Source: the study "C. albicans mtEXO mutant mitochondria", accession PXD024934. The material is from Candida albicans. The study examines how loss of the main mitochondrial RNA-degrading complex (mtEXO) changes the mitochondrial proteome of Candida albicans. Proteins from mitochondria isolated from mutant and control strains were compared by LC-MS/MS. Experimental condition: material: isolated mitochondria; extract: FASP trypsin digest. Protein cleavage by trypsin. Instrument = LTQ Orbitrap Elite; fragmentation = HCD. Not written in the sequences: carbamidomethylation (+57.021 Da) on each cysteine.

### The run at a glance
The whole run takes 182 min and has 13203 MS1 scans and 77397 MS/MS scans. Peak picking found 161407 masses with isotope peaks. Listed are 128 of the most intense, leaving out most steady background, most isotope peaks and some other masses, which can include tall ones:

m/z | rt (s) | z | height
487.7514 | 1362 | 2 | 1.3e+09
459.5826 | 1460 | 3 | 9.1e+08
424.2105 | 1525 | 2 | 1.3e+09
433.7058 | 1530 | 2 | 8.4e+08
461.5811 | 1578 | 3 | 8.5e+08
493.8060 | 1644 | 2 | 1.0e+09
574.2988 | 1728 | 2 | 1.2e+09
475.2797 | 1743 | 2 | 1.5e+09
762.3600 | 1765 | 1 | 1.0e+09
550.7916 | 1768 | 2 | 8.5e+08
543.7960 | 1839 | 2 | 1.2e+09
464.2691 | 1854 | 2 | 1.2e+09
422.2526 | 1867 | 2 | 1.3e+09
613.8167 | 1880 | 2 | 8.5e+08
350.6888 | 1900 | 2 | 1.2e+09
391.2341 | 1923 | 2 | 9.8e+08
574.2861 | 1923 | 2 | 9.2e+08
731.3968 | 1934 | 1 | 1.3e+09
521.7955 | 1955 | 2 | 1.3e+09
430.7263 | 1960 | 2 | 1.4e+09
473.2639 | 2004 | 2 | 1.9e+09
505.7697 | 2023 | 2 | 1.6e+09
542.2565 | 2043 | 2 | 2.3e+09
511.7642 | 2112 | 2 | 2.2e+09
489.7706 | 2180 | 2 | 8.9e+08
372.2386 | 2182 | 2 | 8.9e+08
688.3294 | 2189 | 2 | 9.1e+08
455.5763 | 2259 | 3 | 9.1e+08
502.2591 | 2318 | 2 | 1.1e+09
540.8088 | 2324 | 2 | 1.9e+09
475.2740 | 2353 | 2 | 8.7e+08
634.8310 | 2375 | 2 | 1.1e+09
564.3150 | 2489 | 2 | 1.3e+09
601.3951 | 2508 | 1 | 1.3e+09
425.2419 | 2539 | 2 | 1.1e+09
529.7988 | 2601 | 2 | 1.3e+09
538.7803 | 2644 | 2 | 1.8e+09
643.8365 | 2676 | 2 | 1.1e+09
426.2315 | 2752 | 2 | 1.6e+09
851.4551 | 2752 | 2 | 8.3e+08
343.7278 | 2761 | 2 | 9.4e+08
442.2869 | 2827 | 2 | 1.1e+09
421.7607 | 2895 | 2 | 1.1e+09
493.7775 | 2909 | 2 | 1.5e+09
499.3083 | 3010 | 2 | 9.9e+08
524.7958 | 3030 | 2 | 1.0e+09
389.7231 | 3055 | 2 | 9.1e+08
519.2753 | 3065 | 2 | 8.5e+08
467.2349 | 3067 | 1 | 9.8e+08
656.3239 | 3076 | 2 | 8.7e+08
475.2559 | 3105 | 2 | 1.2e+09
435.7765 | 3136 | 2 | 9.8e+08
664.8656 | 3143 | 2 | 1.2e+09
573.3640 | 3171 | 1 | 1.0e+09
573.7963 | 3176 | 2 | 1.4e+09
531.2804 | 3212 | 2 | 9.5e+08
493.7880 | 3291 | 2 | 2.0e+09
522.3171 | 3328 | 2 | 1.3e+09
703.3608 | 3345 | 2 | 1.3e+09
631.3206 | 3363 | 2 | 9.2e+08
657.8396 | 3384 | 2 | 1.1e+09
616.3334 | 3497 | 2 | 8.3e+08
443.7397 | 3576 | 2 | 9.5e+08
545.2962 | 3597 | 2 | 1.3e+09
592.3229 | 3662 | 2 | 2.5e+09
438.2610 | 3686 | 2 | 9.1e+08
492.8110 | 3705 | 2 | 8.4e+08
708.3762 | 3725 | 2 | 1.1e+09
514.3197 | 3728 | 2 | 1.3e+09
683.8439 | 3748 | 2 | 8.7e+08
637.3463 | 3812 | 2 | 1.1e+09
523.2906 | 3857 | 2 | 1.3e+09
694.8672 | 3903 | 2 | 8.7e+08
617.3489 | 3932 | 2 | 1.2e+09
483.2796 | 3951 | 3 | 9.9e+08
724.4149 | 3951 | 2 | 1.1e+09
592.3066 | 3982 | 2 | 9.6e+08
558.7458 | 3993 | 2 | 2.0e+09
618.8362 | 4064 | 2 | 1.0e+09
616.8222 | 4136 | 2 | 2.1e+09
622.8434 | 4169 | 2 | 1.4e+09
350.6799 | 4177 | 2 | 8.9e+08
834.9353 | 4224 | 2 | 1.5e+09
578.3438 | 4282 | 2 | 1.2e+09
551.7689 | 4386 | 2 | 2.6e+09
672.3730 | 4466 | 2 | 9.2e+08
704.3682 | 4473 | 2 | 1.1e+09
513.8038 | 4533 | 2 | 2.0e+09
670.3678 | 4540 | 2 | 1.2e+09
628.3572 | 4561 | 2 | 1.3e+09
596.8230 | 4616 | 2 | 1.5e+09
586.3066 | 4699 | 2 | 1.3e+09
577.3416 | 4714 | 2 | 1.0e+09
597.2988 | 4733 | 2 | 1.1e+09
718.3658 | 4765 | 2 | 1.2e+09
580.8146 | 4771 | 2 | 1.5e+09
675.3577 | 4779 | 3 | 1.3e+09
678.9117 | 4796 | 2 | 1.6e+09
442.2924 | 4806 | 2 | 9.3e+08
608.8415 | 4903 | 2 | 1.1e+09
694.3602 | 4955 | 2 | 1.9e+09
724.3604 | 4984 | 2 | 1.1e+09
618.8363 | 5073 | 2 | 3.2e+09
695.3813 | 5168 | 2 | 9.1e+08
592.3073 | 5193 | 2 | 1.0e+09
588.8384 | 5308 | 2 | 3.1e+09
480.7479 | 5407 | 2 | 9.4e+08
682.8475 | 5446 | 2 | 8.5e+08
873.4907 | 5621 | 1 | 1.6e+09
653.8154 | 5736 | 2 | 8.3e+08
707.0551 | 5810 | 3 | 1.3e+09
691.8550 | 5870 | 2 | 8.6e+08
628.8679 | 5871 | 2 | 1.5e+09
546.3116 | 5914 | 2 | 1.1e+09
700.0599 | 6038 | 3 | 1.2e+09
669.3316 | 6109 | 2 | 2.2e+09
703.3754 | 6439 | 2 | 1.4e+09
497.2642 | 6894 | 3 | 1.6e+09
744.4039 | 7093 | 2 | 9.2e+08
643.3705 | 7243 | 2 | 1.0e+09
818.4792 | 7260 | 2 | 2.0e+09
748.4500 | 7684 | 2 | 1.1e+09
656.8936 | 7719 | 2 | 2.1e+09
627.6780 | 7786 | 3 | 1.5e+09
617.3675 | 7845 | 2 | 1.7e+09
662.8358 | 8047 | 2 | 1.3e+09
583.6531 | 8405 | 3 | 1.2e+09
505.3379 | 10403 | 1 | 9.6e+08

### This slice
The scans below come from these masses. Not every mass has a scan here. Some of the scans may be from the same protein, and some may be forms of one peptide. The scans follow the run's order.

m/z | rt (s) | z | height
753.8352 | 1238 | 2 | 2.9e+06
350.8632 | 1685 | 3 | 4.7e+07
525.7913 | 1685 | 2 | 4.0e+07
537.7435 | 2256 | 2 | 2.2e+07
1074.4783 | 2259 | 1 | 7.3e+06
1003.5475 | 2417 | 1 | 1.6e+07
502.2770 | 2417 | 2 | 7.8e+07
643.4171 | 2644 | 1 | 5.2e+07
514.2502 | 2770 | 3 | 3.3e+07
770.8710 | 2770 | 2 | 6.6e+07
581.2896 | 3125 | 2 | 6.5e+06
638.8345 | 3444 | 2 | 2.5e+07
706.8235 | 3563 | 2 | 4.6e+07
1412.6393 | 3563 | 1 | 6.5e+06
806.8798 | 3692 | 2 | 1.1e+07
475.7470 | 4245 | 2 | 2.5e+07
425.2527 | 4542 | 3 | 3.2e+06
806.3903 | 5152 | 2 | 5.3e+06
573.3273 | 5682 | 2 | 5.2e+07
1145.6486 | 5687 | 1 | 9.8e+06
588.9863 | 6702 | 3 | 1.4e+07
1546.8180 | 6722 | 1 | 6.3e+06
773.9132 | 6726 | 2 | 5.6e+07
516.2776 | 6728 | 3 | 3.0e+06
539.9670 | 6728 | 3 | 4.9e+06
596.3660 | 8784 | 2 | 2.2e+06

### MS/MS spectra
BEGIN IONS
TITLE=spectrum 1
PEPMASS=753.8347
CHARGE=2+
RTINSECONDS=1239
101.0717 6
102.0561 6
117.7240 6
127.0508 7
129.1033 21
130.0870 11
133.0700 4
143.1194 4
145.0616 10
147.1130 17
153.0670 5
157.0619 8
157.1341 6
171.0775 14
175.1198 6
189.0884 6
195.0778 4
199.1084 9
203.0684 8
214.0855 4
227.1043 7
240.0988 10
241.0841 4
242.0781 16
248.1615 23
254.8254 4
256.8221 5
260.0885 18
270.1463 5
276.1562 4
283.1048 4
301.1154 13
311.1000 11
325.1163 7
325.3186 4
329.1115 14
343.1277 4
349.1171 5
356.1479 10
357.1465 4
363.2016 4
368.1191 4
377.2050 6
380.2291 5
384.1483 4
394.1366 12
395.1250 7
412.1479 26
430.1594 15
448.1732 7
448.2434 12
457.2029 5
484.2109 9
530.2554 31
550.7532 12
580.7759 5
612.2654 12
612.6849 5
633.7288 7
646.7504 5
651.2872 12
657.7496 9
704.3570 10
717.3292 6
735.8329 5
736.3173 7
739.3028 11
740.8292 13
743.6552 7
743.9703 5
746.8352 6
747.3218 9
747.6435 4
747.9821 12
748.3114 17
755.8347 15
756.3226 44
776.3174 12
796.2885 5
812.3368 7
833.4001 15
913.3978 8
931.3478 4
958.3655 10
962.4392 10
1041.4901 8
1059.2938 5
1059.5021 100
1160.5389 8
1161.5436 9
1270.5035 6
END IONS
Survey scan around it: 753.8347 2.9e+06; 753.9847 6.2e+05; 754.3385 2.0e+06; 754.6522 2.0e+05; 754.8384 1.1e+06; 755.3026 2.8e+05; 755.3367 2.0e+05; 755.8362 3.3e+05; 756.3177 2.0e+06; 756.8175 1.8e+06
Assignments:
y1 147.11
y2 248.16
y3 377.21
y4 448.24
y6 704.36
y7 833.40
y8 962.44
y9 1059.50
y9(2+) 530.26
y10 1160.54
y10(2+) 580.78
b2 203.07
b3 260.09
b5 448.17
b9 931.35
y1-H2O 129.10
y1-NH3 130.09
y9-H2O 1041.49
b3-H2O 242.08
b4-H2O 329.11
b5-H2O 430.16
internal-PEE 356.15
internal-EQQA 457.20
internal-PEEQQ 612.27
immonium Q 101.07
immonium E 102.06
y10+i 1161.54
Possible sequences:
1. SN[+0.9840]GSTPEEQQAETK: very high, 98%

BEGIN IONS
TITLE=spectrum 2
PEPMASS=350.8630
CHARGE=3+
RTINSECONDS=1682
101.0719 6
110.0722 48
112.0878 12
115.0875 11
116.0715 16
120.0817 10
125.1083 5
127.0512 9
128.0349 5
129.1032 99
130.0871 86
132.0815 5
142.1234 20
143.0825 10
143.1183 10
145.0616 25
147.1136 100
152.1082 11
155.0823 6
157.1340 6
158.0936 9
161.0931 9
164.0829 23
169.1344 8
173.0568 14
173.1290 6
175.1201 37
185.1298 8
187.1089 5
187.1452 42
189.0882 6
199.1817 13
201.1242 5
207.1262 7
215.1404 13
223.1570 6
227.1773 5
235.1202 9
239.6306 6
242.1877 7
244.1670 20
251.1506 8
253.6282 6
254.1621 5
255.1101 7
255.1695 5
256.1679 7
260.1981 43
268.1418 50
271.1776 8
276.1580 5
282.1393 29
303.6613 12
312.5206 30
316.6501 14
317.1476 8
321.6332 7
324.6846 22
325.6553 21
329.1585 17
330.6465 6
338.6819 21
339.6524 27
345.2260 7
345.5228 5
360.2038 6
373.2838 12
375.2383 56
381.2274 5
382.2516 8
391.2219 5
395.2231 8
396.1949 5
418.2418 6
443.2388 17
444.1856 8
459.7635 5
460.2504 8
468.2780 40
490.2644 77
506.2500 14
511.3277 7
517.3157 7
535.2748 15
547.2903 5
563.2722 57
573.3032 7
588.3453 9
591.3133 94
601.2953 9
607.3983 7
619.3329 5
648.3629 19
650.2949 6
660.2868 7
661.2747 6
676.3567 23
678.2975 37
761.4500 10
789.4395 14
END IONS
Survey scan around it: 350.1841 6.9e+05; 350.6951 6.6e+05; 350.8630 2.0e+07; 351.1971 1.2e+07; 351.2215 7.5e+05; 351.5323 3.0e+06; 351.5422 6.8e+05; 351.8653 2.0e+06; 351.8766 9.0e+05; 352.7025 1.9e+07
Assignments:
y1 147.11
y2 260.20
y3 373.28
y3(2+) 187.15
y5 607.40
y6(2+) 382.25
y6(3+) 255.17
y8(2+) 468.28
y8(3+) 312.52
b2 173.06
b4 444.19
b6 678.30
b6(2+) 339.65
b7(2+) 396.19
y1-H2O 129.10
y1-NH3 130.09
y2-H2O 242.19
y8-NH3(2+) 459.76
b6-H2O 660.29
b6-NH3 661.27
b6-H2O(2+) 330.65
a2 145.06
internal-GDR 329.16
internal-RPH 391.22
internal-DRPH 506.25
immonium H 110.07
immonium R-NH3 112.09
Possible sequences:
1. N[+0.9840]GDRPHLLK: very high, 99%

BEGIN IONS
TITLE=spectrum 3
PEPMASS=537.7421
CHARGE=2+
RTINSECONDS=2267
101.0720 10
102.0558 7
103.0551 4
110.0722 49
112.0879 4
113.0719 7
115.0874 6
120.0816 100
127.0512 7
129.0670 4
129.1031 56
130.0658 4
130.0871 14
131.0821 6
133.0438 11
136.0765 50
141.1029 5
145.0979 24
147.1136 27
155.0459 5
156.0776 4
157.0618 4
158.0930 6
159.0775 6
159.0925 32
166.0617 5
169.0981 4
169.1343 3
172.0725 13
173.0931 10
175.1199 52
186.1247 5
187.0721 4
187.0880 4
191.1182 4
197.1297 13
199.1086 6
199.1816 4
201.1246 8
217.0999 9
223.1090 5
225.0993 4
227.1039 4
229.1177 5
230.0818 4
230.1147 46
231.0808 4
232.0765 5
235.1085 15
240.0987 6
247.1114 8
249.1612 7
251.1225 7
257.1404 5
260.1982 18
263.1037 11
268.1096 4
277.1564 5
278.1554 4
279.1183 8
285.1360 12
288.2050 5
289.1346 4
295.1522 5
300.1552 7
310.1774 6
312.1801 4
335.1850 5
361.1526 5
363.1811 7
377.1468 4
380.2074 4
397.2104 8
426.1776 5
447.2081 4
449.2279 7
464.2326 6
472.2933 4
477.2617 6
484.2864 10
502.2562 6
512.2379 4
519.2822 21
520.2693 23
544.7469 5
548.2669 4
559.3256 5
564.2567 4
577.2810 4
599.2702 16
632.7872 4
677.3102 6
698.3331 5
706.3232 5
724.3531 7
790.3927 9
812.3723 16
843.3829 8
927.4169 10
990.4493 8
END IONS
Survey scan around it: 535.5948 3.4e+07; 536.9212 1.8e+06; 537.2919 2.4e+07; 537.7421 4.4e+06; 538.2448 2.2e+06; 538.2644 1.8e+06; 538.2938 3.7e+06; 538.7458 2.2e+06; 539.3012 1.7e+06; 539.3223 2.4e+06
Assignments:
y1 147.11
y2 310.18
y3 397.21
y4 512.24
y5 599.27
y6 698.33
y8 927.42
b2 263.10
b3 377.15
y1-H2O 129.10
y1-NH3 130.09
a2 235.11
immonium F 120.08
immonium Y 136.08
Possible sequences:
1. FDNVSDSYK: very high, 99%

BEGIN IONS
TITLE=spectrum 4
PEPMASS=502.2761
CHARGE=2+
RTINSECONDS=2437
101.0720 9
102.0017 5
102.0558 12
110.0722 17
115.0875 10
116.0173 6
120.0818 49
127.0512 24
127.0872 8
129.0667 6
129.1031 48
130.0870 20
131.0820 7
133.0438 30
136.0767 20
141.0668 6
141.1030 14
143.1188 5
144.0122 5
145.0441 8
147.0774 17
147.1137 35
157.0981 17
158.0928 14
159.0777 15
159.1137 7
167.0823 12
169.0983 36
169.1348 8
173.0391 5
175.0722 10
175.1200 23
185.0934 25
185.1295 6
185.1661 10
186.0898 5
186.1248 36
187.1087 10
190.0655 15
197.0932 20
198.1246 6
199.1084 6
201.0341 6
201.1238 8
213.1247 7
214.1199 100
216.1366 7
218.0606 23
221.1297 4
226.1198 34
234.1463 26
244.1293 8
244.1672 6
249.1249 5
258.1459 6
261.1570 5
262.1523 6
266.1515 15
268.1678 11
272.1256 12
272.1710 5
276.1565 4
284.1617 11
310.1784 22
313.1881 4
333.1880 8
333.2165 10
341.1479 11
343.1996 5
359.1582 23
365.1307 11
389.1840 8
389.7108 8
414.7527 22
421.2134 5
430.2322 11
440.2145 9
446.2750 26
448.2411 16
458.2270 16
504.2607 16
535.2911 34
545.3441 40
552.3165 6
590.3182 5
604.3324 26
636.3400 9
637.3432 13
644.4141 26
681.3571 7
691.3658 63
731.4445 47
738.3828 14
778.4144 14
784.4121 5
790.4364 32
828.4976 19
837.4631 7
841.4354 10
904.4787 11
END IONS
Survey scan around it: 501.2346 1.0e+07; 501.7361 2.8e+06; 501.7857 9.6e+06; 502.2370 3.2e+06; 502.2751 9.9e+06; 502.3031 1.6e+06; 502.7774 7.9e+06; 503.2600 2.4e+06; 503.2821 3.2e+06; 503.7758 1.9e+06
Assignments:
y1 147.11
y2 234.15
y3 333.22
y4 448.24
y6 604.33
y7 691.37
y8 790.44
y9 904.48
b2 214.12
b3 313.19
y1-H2O 129.10
y1-NH3 130.09
y2-H2O 216.14
y4-H2O 430.23
b2-NH3 197.09
b5-NH3 440.21
a2 186.12
internal-VSG-H2O 226.12
internal-VSG 244.13
internal-GVD 272.13
internal-VSGV 343.20
internal-SGVD 359.16
Possible sequences:
1. VNVSGVDVSK: very high, 99%

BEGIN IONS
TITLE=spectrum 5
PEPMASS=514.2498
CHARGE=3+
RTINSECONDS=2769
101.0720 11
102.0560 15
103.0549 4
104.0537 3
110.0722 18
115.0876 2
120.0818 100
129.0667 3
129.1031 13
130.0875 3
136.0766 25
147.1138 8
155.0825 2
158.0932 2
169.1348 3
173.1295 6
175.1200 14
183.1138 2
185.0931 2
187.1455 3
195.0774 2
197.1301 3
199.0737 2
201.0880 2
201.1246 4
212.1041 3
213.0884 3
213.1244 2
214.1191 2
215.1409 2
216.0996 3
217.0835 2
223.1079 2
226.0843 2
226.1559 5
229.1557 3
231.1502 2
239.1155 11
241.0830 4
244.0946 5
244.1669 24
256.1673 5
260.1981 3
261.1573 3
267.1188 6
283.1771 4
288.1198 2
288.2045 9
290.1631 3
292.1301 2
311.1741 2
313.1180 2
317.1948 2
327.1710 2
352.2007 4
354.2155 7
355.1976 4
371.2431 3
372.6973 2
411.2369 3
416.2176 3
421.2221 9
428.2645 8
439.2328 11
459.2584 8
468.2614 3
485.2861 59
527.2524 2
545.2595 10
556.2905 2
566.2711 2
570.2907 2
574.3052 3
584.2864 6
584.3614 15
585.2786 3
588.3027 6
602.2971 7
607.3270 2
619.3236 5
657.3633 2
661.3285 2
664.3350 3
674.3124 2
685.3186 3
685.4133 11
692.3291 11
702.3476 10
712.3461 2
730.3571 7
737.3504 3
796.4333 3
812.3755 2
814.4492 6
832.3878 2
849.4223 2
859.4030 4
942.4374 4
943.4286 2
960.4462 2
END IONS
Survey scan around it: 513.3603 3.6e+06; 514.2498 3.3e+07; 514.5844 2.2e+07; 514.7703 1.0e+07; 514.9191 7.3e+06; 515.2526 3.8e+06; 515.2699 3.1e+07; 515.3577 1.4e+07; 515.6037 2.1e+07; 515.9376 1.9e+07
Assignments:
y1 147.11
y2 244.17
y4 459.26
y5 588.30
y6 702.35
y7 849.42
b4 416.22
b5 545.26
b6 692.33
y1-H2O 129.10
y1-NH3 130.09
y2-H2O 226.16
y3-H2O 354.22
y3-NH3 355.20
y5-H2O 570.29
y6-NH3 685.32
y7-NH3 832.39
b3-H2O 327.17
b5-H2O 527.25
b6-H2O 674.31
a6 664.34
internal-SEA 288.12
immonium Q 101.07
immonium E 102.06
immonium F 120.08
Possible sequences:
1. KSEAEFFNESQPK: very high, 99%

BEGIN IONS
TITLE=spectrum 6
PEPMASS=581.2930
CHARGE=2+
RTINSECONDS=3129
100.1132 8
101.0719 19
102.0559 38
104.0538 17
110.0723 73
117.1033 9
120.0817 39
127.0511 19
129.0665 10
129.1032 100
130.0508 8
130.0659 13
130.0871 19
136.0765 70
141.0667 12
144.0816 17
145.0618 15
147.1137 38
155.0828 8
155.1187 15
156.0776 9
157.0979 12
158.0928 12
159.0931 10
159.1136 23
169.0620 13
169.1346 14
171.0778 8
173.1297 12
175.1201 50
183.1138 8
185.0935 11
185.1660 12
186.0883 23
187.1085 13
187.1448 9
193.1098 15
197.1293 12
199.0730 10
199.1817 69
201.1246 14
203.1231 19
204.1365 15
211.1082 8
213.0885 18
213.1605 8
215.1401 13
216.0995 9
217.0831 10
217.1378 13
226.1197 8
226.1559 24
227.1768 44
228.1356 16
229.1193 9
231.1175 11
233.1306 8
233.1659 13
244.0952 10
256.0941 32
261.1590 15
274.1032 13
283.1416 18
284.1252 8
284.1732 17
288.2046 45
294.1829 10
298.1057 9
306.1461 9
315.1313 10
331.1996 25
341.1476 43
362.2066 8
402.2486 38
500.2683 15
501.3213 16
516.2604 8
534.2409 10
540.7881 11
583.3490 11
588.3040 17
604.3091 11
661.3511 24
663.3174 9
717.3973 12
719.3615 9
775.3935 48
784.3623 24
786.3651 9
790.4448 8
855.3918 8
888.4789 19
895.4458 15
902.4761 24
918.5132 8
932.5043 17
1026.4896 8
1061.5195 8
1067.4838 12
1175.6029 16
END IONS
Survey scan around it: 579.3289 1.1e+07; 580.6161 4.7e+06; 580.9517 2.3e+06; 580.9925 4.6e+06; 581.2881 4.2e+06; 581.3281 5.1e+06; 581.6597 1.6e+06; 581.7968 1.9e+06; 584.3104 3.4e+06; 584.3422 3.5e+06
Assignments:
y1 175.12
y2 288.20
y4 402.25
y5 501.32
y6 661.35
y7 775.39
y8 888.48
b2 145.06
b3 274.10
y1-NH3 158.09
b2-H2O 127.05
b3-H2O 256.09
immonium E 102.06
Possible sequences:
1. GSELNCVGGLR: very high, 99%

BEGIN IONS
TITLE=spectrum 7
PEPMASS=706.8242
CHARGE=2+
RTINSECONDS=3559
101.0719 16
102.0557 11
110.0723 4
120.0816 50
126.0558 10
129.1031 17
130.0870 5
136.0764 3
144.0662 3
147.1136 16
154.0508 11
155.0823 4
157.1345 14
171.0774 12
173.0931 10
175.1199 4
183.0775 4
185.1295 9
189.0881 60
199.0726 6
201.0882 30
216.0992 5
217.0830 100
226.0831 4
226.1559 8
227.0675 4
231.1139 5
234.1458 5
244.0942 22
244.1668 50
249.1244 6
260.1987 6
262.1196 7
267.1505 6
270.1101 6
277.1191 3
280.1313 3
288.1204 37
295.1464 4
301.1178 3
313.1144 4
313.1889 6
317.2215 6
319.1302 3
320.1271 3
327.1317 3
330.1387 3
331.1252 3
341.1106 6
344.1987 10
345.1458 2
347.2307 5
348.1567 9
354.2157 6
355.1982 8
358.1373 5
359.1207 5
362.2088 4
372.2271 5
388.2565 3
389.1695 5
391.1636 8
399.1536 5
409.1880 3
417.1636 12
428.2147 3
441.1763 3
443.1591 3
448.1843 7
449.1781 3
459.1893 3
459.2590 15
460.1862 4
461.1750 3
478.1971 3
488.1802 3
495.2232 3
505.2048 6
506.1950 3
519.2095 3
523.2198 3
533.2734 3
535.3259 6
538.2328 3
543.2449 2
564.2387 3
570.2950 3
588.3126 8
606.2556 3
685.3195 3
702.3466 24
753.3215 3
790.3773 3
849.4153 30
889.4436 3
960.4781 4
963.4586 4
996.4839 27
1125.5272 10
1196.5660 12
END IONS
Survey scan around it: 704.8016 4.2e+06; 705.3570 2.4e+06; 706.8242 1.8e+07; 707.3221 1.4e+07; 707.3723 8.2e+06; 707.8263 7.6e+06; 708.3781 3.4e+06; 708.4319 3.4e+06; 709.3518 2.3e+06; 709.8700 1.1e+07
Against scan 5, this peptide measures about 128.09 Da lighter. Shared peaks include that scan's y1, y2, y4, y6 and y7. Moved by the same mass: scan 5's b4 to 288.12 (b3 here), b5 to 417.16 (b4 here), b6 to 564.24 (b5 here).
Assignments:
y1 147.11
y2 244.17
y3 372.23
y4 459.26
y6 702.35
y7 849.42
y8 996.48
y9 1125.53
y10 1196.57
b2 217.08
b3 288.12
b4 417.16
b5 564.24
y1-H2O 129.10
y1-NH3 130.09
y2-H2O 226.16
y3-H2O 354.22
y3-NH3 355.20
y5-H2O 570.30
y6-NH3 685.32
b2-H2O 199.07
b3-H2O 270.11
b4-H2O 399.15
a2 189.09
a4 389.17
internal-EA-CO 173.09
internal-EA-H2O 183.08
internal-EA 201.09
internal-SQ 216.10
internal-NE-H2O 226.08
internal-NE 244.09
internal-EF-CO 249.12
internal-FN 262.12
internal-FF-CO 267.15
internal-EF 277.12
internal-FF 295.15
internal-NES-H2O 313.11
internal-NES 331.13
internal-AEF 348.16
internal-FNE 391.16
internal-FFN 409.19
internal-NESQ 459.19
internal-FNES 478.20
internal-AEFF 495.22
internal-EFFN 538.23
immonium Q 101.07
immonium E 102.06
immonium F 120.08
Possible sequences:
1. SEAEFFNESQPK: very high, 99%

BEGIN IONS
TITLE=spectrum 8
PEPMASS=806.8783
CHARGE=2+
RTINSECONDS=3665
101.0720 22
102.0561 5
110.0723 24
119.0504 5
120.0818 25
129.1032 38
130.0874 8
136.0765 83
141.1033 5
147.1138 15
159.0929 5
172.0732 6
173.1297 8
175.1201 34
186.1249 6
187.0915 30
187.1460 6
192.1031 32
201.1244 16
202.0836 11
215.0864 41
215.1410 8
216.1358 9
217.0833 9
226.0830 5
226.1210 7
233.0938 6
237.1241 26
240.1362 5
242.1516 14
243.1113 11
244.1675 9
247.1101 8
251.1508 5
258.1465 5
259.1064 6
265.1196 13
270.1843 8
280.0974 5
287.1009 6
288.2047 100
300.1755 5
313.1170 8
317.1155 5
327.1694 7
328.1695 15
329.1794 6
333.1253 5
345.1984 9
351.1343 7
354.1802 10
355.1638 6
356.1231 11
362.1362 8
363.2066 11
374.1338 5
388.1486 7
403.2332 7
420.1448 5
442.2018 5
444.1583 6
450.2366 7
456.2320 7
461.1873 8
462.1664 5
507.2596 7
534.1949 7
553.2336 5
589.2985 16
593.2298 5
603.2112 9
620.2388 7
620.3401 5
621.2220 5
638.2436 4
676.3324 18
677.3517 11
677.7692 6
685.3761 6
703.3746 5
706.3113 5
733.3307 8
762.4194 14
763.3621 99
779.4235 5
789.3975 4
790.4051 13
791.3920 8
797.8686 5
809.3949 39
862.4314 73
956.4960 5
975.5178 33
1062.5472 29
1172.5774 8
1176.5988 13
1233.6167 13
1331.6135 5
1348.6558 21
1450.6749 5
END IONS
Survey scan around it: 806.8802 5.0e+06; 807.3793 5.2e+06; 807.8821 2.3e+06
Assignments:
y1 175.12
y2 288.20
y3 403.23
y5 589.30
y6 676.33
y7 763.36
y8 862.43
y9 975.52
y10 1062.55
y11 1176.60
y12 1233.62
y13 1348.66
b2 265.12
b6 638.24
y13-NH3 1331.61
b2-H2O 247.11
b3-H2O 362.14
b4-NH3 420.14
b6-H2O 620.24
b6-NH3 621.22
a2 237.12
precursor-H2O(2+) 797.87
internal-GN 172.07
internal-SL-CO 173.13
internal-SL 201.12
internal-NS 202.08
internal-TN[+0.9840] 217.08
internal-GNS 259.11
internal-N[+0.9840]GN 287.10
internal-N[+0.9840]GNS 374.13
internal-TN[+0.9840]GN 388.15
immonium E 102.06
immonium Y 136.08
Possible sequences:
1. YTN[+0.9840]GNSLVSSGEDIR: very high, 99%

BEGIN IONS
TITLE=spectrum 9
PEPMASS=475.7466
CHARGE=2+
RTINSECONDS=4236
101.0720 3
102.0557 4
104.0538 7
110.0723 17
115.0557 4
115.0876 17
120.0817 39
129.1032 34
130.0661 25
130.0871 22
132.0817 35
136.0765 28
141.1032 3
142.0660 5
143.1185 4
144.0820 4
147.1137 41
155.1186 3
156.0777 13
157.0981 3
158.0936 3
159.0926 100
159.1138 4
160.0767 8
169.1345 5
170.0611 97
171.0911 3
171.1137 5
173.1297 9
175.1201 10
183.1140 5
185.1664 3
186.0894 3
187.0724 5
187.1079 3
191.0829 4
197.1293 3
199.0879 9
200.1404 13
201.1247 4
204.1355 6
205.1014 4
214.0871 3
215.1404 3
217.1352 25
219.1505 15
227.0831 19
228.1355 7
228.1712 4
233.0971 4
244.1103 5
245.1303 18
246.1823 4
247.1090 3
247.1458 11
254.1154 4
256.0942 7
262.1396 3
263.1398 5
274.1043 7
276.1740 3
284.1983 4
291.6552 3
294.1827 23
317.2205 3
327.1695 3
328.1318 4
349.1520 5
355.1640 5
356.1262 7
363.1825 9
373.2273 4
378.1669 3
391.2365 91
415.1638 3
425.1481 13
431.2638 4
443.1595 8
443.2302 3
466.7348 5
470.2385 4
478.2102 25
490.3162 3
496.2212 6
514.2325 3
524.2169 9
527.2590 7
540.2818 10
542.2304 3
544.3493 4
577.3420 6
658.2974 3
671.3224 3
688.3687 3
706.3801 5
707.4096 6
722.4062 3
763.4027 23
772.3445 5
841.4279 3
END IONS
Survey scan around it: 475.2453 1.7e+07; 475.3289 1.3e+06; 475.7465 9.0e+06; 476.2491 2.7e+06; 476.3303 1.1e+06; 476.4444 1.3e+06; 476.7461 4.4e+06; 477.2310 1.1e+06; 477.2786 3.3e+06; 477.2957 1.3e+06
Assignments:
y1 147.11
y2 294.18
y3 391.24
y5 577.34
y6 706.38
y7 763.40
b2 244.11
y1-H2O 129.10
y1-NH3 130.09
y2-H2O 276.17
y3-H2O 373.23
y6-H2O 688.37
precursor-NH3(2+) 466.73
internal-GES-H2O 256.09
internal-GES 274.10
immonium E 102.06
immonium F 120.08
immonium W 159.09
Possible sequences:
1. WGESVPFK isolated at M+1: very high, 99%

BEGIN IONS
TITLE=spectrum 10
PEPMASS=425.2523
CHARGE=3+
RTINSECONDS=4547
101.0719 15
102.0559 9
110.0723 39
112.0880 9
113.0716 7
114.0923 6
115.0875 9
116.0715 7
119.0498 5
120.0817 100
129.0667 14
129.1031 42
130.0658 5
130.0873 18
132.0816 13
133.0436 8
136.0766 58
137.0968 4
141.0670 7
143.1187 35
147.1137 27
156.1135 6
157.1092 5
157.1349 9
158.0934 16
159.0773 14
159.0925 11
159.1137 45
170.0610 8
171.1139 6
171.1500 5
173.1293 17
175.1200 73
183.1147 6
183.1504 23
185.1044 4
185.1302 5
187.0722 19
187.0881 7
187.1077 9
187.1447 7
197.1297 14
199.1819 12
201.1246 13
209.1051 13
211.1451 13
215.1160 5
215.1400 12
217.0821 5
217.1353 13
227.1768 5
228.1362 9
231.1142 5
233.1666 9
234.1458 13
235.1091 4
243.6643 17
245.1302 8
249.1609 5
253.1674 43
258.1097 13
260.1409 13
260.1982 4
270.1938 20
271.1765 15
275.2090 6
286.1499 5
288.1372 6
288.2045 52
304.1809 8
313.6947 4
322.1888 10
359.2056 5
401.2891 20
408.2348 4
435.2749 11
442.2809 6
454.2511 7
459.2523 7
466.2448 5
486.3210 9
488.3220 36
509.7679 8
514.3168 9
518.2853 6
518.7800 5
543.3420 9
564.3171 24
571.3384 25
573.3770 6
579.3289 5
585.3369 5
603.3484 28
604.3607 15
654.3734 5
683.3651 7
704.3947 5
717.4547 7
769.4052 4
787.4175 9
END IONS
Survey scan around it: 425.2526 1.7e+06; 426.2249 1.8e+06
Assignments:
y1 147.11
y2 275.21
y5 604.36
y6 717.45
b2 187.11
b11(2+) 564.32
y1-H2O 129.10
y1-NH3 130.09
y8-H2O(2+) 442.28
y11-NH3(2+) 585.34
a2 159.11
immonium E 102.06
Possible sequences:
1. SVDAALLSEIKK: high, 90%

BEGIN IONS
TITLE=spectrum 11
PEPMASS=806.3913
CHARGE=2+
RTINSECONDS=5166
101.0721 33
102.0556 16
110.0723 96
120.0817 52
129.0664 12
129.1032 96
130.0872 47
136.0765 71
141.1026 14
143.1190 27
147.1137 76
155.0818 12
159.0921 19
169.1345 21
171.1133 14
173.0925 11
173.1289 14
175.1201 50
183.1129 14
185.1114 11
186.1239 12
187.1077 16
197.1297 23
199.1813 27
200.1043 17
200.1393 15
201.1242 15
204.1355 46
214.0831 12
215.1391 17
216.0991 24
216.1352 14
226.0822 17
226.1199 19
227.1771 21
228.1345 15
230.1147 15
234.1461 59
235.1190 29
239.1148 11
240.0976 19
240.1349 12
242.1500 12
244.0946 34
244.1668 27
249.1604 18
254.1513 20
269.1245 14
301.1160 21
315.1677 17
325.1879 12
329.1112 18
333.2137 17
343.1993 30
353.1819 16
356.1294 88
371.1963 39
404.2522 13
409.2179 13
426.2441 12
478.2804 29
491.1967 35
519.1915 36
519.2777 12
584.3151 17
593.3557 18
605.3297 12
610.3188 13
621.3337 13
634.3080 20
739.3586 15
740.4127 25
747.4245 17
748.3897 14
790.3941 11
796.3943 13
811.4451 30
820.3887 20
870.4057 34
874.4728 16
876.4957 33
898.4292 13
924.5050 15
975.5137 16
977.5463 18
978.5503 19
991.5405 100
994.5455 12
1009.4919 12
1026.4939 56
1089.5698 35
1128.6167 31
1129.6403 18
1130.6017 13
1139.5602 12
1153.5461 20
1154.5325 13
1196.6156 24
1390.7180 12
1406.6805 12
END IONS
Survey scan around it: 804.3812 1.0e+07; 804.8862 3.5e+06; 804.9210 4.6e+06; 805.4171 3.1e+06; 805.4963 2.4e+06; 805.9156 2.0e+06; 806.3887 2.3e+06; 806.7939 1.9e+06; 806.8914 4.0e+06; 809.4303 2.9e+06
Assignments:
y1 147.11
y2 234.15
y3 333.21
y5 610.32
y6 739.36
y7 870.41
y9 1026.49
y10 1139.56
y11 1196.62
b2 173.09
y1-H2O 129.10
y1-NH3 130.09
y2-H2O 216.14
b2-H2O 155.08
b3-H2O 269.12
immonium E 102.06
immonium Y 136.08
Possible sequences:
1. ATNEGLGVMENYVSK: very high, 99%

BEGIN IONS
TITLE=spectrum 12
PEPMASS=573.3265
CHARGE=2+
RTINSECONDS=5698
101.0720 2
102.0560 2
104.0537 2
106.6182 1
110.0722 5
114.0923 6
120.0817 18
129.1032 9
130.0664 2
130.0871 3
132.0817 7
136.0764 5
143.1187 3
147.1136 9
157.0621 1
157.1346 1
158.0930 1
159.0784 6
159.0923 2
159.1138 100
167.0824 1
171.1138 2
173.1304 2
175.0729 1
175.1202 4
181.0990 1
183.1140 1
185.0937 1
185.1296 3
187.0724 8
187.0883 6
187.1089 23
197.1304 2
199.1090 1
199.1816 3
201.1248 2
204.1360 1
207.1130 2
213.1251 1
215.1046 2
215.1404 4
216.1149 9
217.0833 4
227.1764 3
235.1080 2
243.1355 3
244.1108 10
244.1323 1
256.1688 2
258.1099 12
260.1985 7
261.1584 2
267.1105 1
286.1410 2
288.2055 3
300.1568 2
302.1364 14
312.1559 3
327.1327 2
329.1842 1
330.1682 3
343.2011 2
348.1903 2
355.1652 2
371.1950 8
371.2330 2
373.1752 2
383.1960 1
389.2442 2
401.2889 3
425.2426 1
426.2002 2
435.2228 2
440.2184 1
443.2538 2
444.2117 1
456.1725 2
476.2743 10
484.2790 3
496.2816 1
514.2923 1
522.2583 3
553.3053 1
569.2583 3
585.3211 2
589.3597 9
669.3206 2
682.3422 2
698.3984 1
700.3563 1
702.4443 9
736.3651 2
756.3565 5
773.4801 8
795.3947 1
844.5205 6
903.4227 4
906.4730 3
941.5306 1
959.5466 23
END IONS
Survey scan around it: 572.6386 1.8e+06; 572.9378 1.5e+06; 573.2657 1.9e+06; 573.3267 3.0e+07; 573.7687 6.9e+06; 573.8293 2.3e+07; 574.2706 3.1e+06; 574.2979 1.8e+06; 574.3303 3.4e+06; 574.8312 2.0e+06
Compared with scan 10, the neutral mass is about 128.10 Da lighter. Shared peaks include that scan's b2 and y1. Shifted by that mass: that scan's y5 to 476.27 (y4 here), y6 to 589.36 (y5 here).
Assignments:
y1 147.11
y2 260.20
y3 389.24
y4 476.27
y5 589.36
y6 702.44
y7 773.48
y8 844.52
y9 959.55
b2 187.11
b3 302.14
b4 373.18
b5 444.21
y1-H2O 129.10
y1-NH3 130.09
y3-H2O 371.23
y9-H2O 941.53
b4-H2O 355.17
b5-H2O 426.20
a2 159.11
internal-AL-CO 157.13
internal-DA-CO 159.08
internal-LS-CO 173.13
internal-LS-H2O 183.11
internal-AL 185.13
internal-DA 187.07
internal-LL-CO 199.18
internal-LS 201.12
internal-VD 215.10
internal-EI-CO 215.14
internal-SE 217.08
internal-LL 227.18
internal-EI 243.14
internal-AAL 256.17
internal-DAA 258.11
internal-VDA 286.14
internal-LSE-H2O 312.16
internal-LSE 330.17
internal-DAAL 371.20
internal-LLSE 443.25
immonium E 102.06
Possible sequences:
1. SVDAALLSEIK: very high, 99%
Probable co-eluting peptide: GWFSFSSSNK (2+), giving b2 244.11, y2 261.16, y3 348.19, y4 435.22, y5 522.26, y6 669.32, y7 756.36, y8 903.42

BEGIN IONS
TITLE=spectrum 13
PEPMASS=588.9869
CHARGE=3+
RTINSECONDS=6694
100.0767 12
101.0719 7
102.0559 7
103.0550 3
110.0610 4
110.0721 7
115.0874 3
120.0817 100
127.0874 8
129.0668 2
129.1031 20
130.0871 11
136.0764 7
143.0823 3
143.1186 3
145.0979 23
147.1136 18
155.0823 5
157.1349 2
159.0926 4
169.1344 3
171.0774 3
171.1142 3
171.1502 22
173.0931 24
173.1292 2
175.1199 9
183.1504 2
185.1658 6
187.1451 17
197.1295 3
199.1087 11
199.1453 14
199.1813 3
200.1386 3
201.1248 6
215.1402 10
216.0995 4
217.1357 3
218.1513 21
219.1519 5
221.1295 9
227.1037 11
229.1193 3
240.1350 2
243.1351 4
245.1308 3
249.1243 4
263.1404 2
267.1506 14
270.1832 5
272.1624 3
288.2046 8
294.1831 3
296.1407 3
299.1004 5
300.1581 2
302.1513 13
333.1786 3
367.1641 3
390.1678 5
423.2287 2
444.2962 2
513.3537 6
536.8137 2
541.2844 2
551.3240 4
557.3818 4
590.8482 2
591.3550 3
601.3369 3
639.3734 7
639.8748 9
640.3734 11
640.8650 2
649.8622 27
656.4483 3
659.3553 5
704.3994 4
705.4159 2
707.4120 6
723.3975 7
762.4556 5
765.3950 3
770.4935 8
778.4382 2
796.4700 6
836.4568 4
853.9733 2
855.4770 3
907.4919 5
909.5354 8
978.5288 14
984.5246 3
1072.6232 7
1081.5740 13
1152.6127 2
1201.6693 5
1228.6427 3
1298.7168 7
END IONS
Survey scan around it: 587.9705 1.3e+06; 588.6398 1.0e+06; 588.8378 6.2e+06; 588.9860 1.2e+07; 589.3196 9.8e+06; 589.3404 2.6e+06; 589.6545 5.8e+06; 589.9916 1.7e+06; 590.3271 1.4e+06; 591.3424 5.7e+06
Assignments:
y1 147.11
y2 218.15
y3 333.18
y5(2+) 272.16
y6 640.37
y7 796.47
y9 1072.62
y9(2+) 536.81
y10 1201.67
y10(2+) 601.34
y11 1298.72
y11(2+) 649.86
y12(2+) 723.40
b2 173.09
y1-H2O 129.10
y1-NH3 130.09
y2-H2O 200.14
y2-NH3 201.12
b2-H2O 155.08
b3-H2O 302.15
b13-H2O(2+) 765.40
a2 145.10
internal-PE-CO 199.11
internal-FP-CO 217.14
internal-TF-CO 221.13
internal-PE 227.10
internal-LD 229.12
internal-FP 245.13
internal-TF 249.12
internal-LDA 300.16
internal-PEY 390.17
internal-PPLD 423.23
internal-PEYIR 659.36
immonium E 102.06
immonium F 120.08
immonium Y 136.08
y2+i 219.15
Possible sequences:
1. ATFFPEYIRPPLDAK: very high, 99%
Probable co-eluting peptide: VVAAEGVGSLFK (2+), giving b2 199.15, b3 270.18, y2 294.18, y5 551.32, y7 707.41, y8 836.46, y9 907.49, y10 978.53

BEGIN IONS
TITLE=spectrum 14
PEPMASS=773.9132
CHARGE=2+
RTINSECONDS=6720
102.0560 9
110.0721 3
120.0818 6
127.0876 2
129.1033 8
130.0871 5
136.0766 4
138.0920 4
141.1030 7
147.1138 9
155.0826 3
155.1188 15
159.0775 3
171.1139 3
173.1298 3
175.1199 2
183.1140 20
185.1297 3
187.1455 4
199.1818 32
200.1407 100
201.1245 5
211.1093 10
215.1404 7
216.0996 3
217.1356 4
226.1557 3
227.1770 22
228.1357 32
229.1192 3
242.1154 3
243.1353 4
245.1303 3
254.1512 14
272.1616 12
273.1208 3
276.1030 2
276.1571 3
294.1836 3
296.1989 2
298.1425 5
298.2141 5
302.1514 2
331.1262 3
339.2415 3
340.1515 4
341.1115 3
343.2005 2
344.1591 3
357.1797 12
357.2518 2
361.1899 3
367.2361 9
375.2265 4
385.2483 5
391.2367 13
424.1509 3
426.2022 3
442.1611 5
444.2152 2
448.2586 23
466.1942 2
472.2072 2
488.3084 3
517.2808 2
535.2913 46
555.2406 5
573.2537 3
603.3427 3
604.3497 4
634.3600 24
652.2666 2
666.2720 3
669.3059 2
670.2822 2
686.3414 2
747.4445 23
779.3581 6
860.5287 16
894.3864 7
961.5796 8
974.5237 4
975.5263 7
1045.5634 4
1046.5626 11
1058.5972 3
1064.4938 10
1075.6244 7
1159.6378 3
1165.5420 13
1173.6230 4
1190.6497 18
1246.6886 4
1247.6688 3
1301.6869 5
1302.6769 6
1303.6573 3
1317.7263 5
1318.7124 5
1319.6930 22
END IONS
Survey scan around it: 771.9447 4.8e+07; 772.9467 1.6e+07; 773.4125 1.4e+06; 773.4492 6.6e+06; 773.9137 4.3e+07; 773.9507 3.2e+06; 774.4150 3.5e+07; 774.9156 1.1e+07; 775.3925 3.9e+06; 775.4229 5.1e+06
Assignments:
y1 147.11
y2 294.18
y3 391.24
y4 448.26
y5 535.29
y6 634.36
y7 747.44
y8 860.53
y9 961.58
y10 1075.62
y11 1190.65
y12 1319.69
b2 228.14
b3 357.18
b4 472.21
y1-H2O 129.10
y1-NH3 130.09
y5-H2O 517.28
y10-NH3 1058.60
y11-NH3 1173.62
y12-H2O 1301.69
y12-NH3 1302.68
b2-NH3 211.11
b3-NH3 340.15
a2 200.14
a4 444.22
internal-GP-CO 127.09
internal-GP 155.08
internal-TL-CO 187.15
internal-LL-CO 199.18
internal-TL 215.14
internal-NT 216.10
internal-PF-CO 217.14
internal-LL 227.18
internal-SGP 242.12
internal-LE 243.14
internal-PF 245.13
internal-GPF 302.15
internal-DNT 331.13
immonium E 102.06
immonium F 120.08
Possible sequences:
1. NLEDNTLLVSGPFK: very high, 99%

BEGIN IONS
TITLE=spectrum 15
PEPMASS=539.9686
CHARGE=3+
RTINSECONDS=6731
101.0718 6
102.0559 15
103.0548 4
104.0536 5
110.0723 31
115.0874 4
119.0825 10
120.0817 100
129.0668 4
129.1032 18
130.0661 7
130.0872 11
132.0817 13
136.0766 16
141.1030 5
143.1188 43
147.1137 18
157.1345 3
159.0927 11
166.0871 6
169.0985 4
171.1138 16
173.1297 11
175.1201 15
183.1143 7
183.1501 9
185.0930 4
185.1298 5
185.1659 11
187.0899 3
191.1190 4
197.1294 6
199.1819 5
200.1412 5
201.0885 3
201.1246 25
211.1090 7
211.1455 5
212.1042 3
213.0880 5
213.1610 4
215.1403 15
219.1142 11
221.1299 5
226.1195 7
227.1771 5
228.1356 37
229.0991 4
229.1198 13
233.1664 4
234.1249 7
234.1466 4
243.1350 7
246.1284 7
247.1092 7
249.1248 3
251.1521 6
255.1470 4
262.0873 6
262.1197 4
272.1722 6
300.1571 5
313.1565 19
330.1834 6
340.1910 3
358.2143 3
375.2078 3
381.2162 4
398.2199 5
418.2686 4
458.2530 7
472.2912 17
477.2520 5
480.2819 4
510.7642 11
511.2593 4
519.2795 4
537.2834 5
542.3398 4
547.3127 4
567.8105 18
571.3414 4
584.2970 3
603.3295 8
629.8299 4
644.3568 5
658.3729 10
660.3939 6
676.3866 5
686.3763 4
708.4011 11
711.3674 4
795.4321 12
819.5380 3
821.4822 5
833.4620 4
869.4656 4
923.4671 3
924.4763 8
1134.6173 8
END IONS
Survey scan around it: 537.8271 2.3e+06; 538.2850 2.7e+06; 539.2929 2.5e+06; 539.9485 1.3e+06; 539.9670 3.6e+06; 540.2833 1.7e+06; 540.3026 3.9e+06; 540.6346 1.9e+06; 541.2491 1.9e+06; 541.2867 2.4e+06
Assignments:
y1 175.12
y4 472.29
y5 658.37
y6 795.43
y6(2+) 398.22
y7 924.48
y8(2+) 519.28
y9 1134.62
y9(2+) 567.81
y10(2+) 603.33
b2 171.11
b3 300.16
y3-NH3 358.21
y4-NH3(2+) 228.14
a2 143.12
internal-PLE 340.19
internal-PLEH 477.25
immonium E 102.06
immonium H 110.07
immonium W 159.09
Possible sequences:
1. AVEIAPLEHWPSLR: very high, 99%

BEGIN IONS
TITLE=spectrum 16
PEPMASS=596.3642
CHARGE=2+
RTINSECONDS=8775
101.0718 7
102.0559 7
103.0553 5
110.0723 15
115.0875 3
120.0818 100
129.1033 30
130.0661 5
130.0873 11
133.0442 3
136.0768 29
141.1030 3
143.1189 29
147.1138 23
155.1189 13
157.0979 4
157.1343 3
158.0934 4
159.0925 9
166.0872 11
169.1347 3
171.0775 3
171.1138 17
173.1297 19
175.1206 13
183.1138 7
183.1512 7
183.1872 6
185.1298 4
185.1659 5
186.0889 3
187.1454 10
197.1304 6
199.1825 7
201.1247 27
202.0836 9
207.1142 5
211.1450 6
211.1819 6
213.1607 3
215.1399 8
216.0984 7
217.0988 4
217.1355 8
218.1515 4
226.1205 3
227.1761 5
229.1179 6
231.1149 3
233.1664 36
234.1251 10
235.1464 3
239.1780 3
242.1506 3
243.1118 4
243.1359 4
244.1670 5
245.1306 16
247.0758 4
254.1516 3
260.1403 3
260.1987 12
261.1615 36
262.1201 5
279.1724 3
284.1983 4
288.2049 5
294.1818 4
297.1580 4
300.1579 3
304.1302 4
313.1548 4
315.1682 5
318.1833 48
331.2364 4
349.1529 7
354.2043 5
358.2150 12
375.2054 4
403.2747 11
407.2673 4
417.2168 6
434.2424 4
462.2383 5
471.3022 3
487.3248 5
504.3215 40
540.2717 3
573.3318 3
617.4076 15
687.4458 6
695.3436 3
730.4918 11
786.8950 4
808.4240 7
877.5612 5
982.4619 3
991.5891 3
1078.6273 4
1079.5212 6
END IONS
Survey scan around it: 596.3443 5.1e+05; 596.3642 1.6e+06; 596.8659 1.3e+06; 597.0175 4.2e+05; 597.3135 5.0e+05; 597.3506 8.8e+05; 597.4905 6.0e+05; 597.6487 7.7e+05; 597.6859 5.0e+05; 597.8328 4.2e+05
Assignments:
y1 147.11
y2 260.20
y3 407.27
y4 504.32
y5 617.41
y6 730.49
y7 877.56
y9 1078.63
b2 201.12
b3 315.17
b4 462.24
y1-H2O 129.10
y1-NH3 130.09
b2-H2O 183.11
b3-H2O 297.16
a2 173.13
a4 434.24
internal-SNF 349.15
internal-LPF 358.22
internal-NFI 375.21
internal-FILP 471.30
immonium F 120.08
Possible sequences:
1. LSNFILPFIK: very high, 99%

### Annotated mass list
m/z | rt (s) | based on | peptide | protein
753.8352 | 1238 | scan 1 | SN[+0.9840]GSTPEEQQAETK | Late endosome and vacuole interface protein 10 (Q59TA3)
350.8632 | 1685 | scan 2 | N[+0.9840]GDRPHLLK | RPL6B
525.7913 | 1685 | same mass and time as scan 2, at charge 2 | N[+0.9840]GDRPHLLK | RPL6B
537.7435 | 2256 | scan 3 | FDNVSDSYK | RPL6B
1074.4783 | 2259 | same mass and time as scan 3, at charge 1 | FDNVSDSYK | RPL6B
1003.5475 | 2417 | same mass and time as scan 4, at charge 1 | VNVSGVDVSK | RPL6B
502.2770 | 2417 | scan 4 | VNVSGVDVSK | RPL6B
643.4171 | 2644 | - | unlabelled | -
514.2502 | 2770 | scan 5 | KSEAEFFNESQPK | RPL6B
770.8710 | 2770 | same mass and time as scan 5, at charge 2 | KSEAEFFNESQPK | RPL6B
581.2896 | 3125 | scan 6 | GSELNCVGGLR | HIS5
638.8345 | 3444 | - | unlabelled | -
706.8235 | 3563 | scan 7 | SEAEFFNESQPK | RPL6B
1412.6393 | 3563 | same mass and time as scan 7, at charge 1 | SEAEFFNESQPK | RPL6B
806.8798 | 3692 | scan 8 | YTN[+0.9840]GNSLVSSGEDIR | Late endosome and vacuole interface protein 10 (Q59TA3)
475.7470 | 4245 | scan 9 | WGESVPFK isolated at M+1 | RPL6B
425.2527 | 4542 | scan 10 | SVDAALLSEIKK | RPL6B
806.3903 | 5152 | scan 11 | ATNEGLGVMENYVSK | HIS5
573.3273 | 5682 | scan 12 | SVDAALLSEIK | RPL6B
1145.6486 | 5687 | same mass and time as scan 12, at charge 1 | SVDAALLSEIK | RPL6B
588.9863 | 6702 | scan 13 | ATFFPEYIRPPLDAK | RPL6B
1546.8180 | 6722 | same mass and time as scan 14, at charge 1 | NLEDNTLLVSGPFK | RPL6B
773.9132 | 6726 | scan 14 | NLEDNTLLVSGPFK | RPL6B
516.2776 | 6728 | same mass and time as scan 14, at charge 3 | NLEDNTLLVSGPFK | RPL6B
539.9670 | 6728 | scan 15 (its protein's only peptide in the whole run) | AVEIAPLEHWPSLR | MVD (rests on one peptide)
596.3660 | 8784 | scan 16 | LSNFILPFIK | Late endosome and vacuole interface protein 10 (Q59TA3)

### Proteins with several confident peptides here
- Scans 1, 8 and 16: 3 peptides of Late endosome and vacuole interface protein 10 (CAALFM_C101950CA, Q59TA3). These scans cover residues 69-83, 129-138 and 142-155 of its 181 residues.
- Scans 2, 3, 4, 5, 7, 9, 10, 12, 13 and 14: 10 peptides of 60S ribosomal protein L6 (RPL6B, A0A8H6C0P1). These scans cover residues 1127-1141, 1329-1345, 1449-1462, 1483-1492, 1508-1520, 1533-1544 and 1560-1568 of its 1569 residues.
- Scans 6 and 11: 2 peptides of histidinol-phosphate transaminase (HIS5, A0A1D8PL37). These scans cover residues 275-289 and 354-364 of its 389 residues.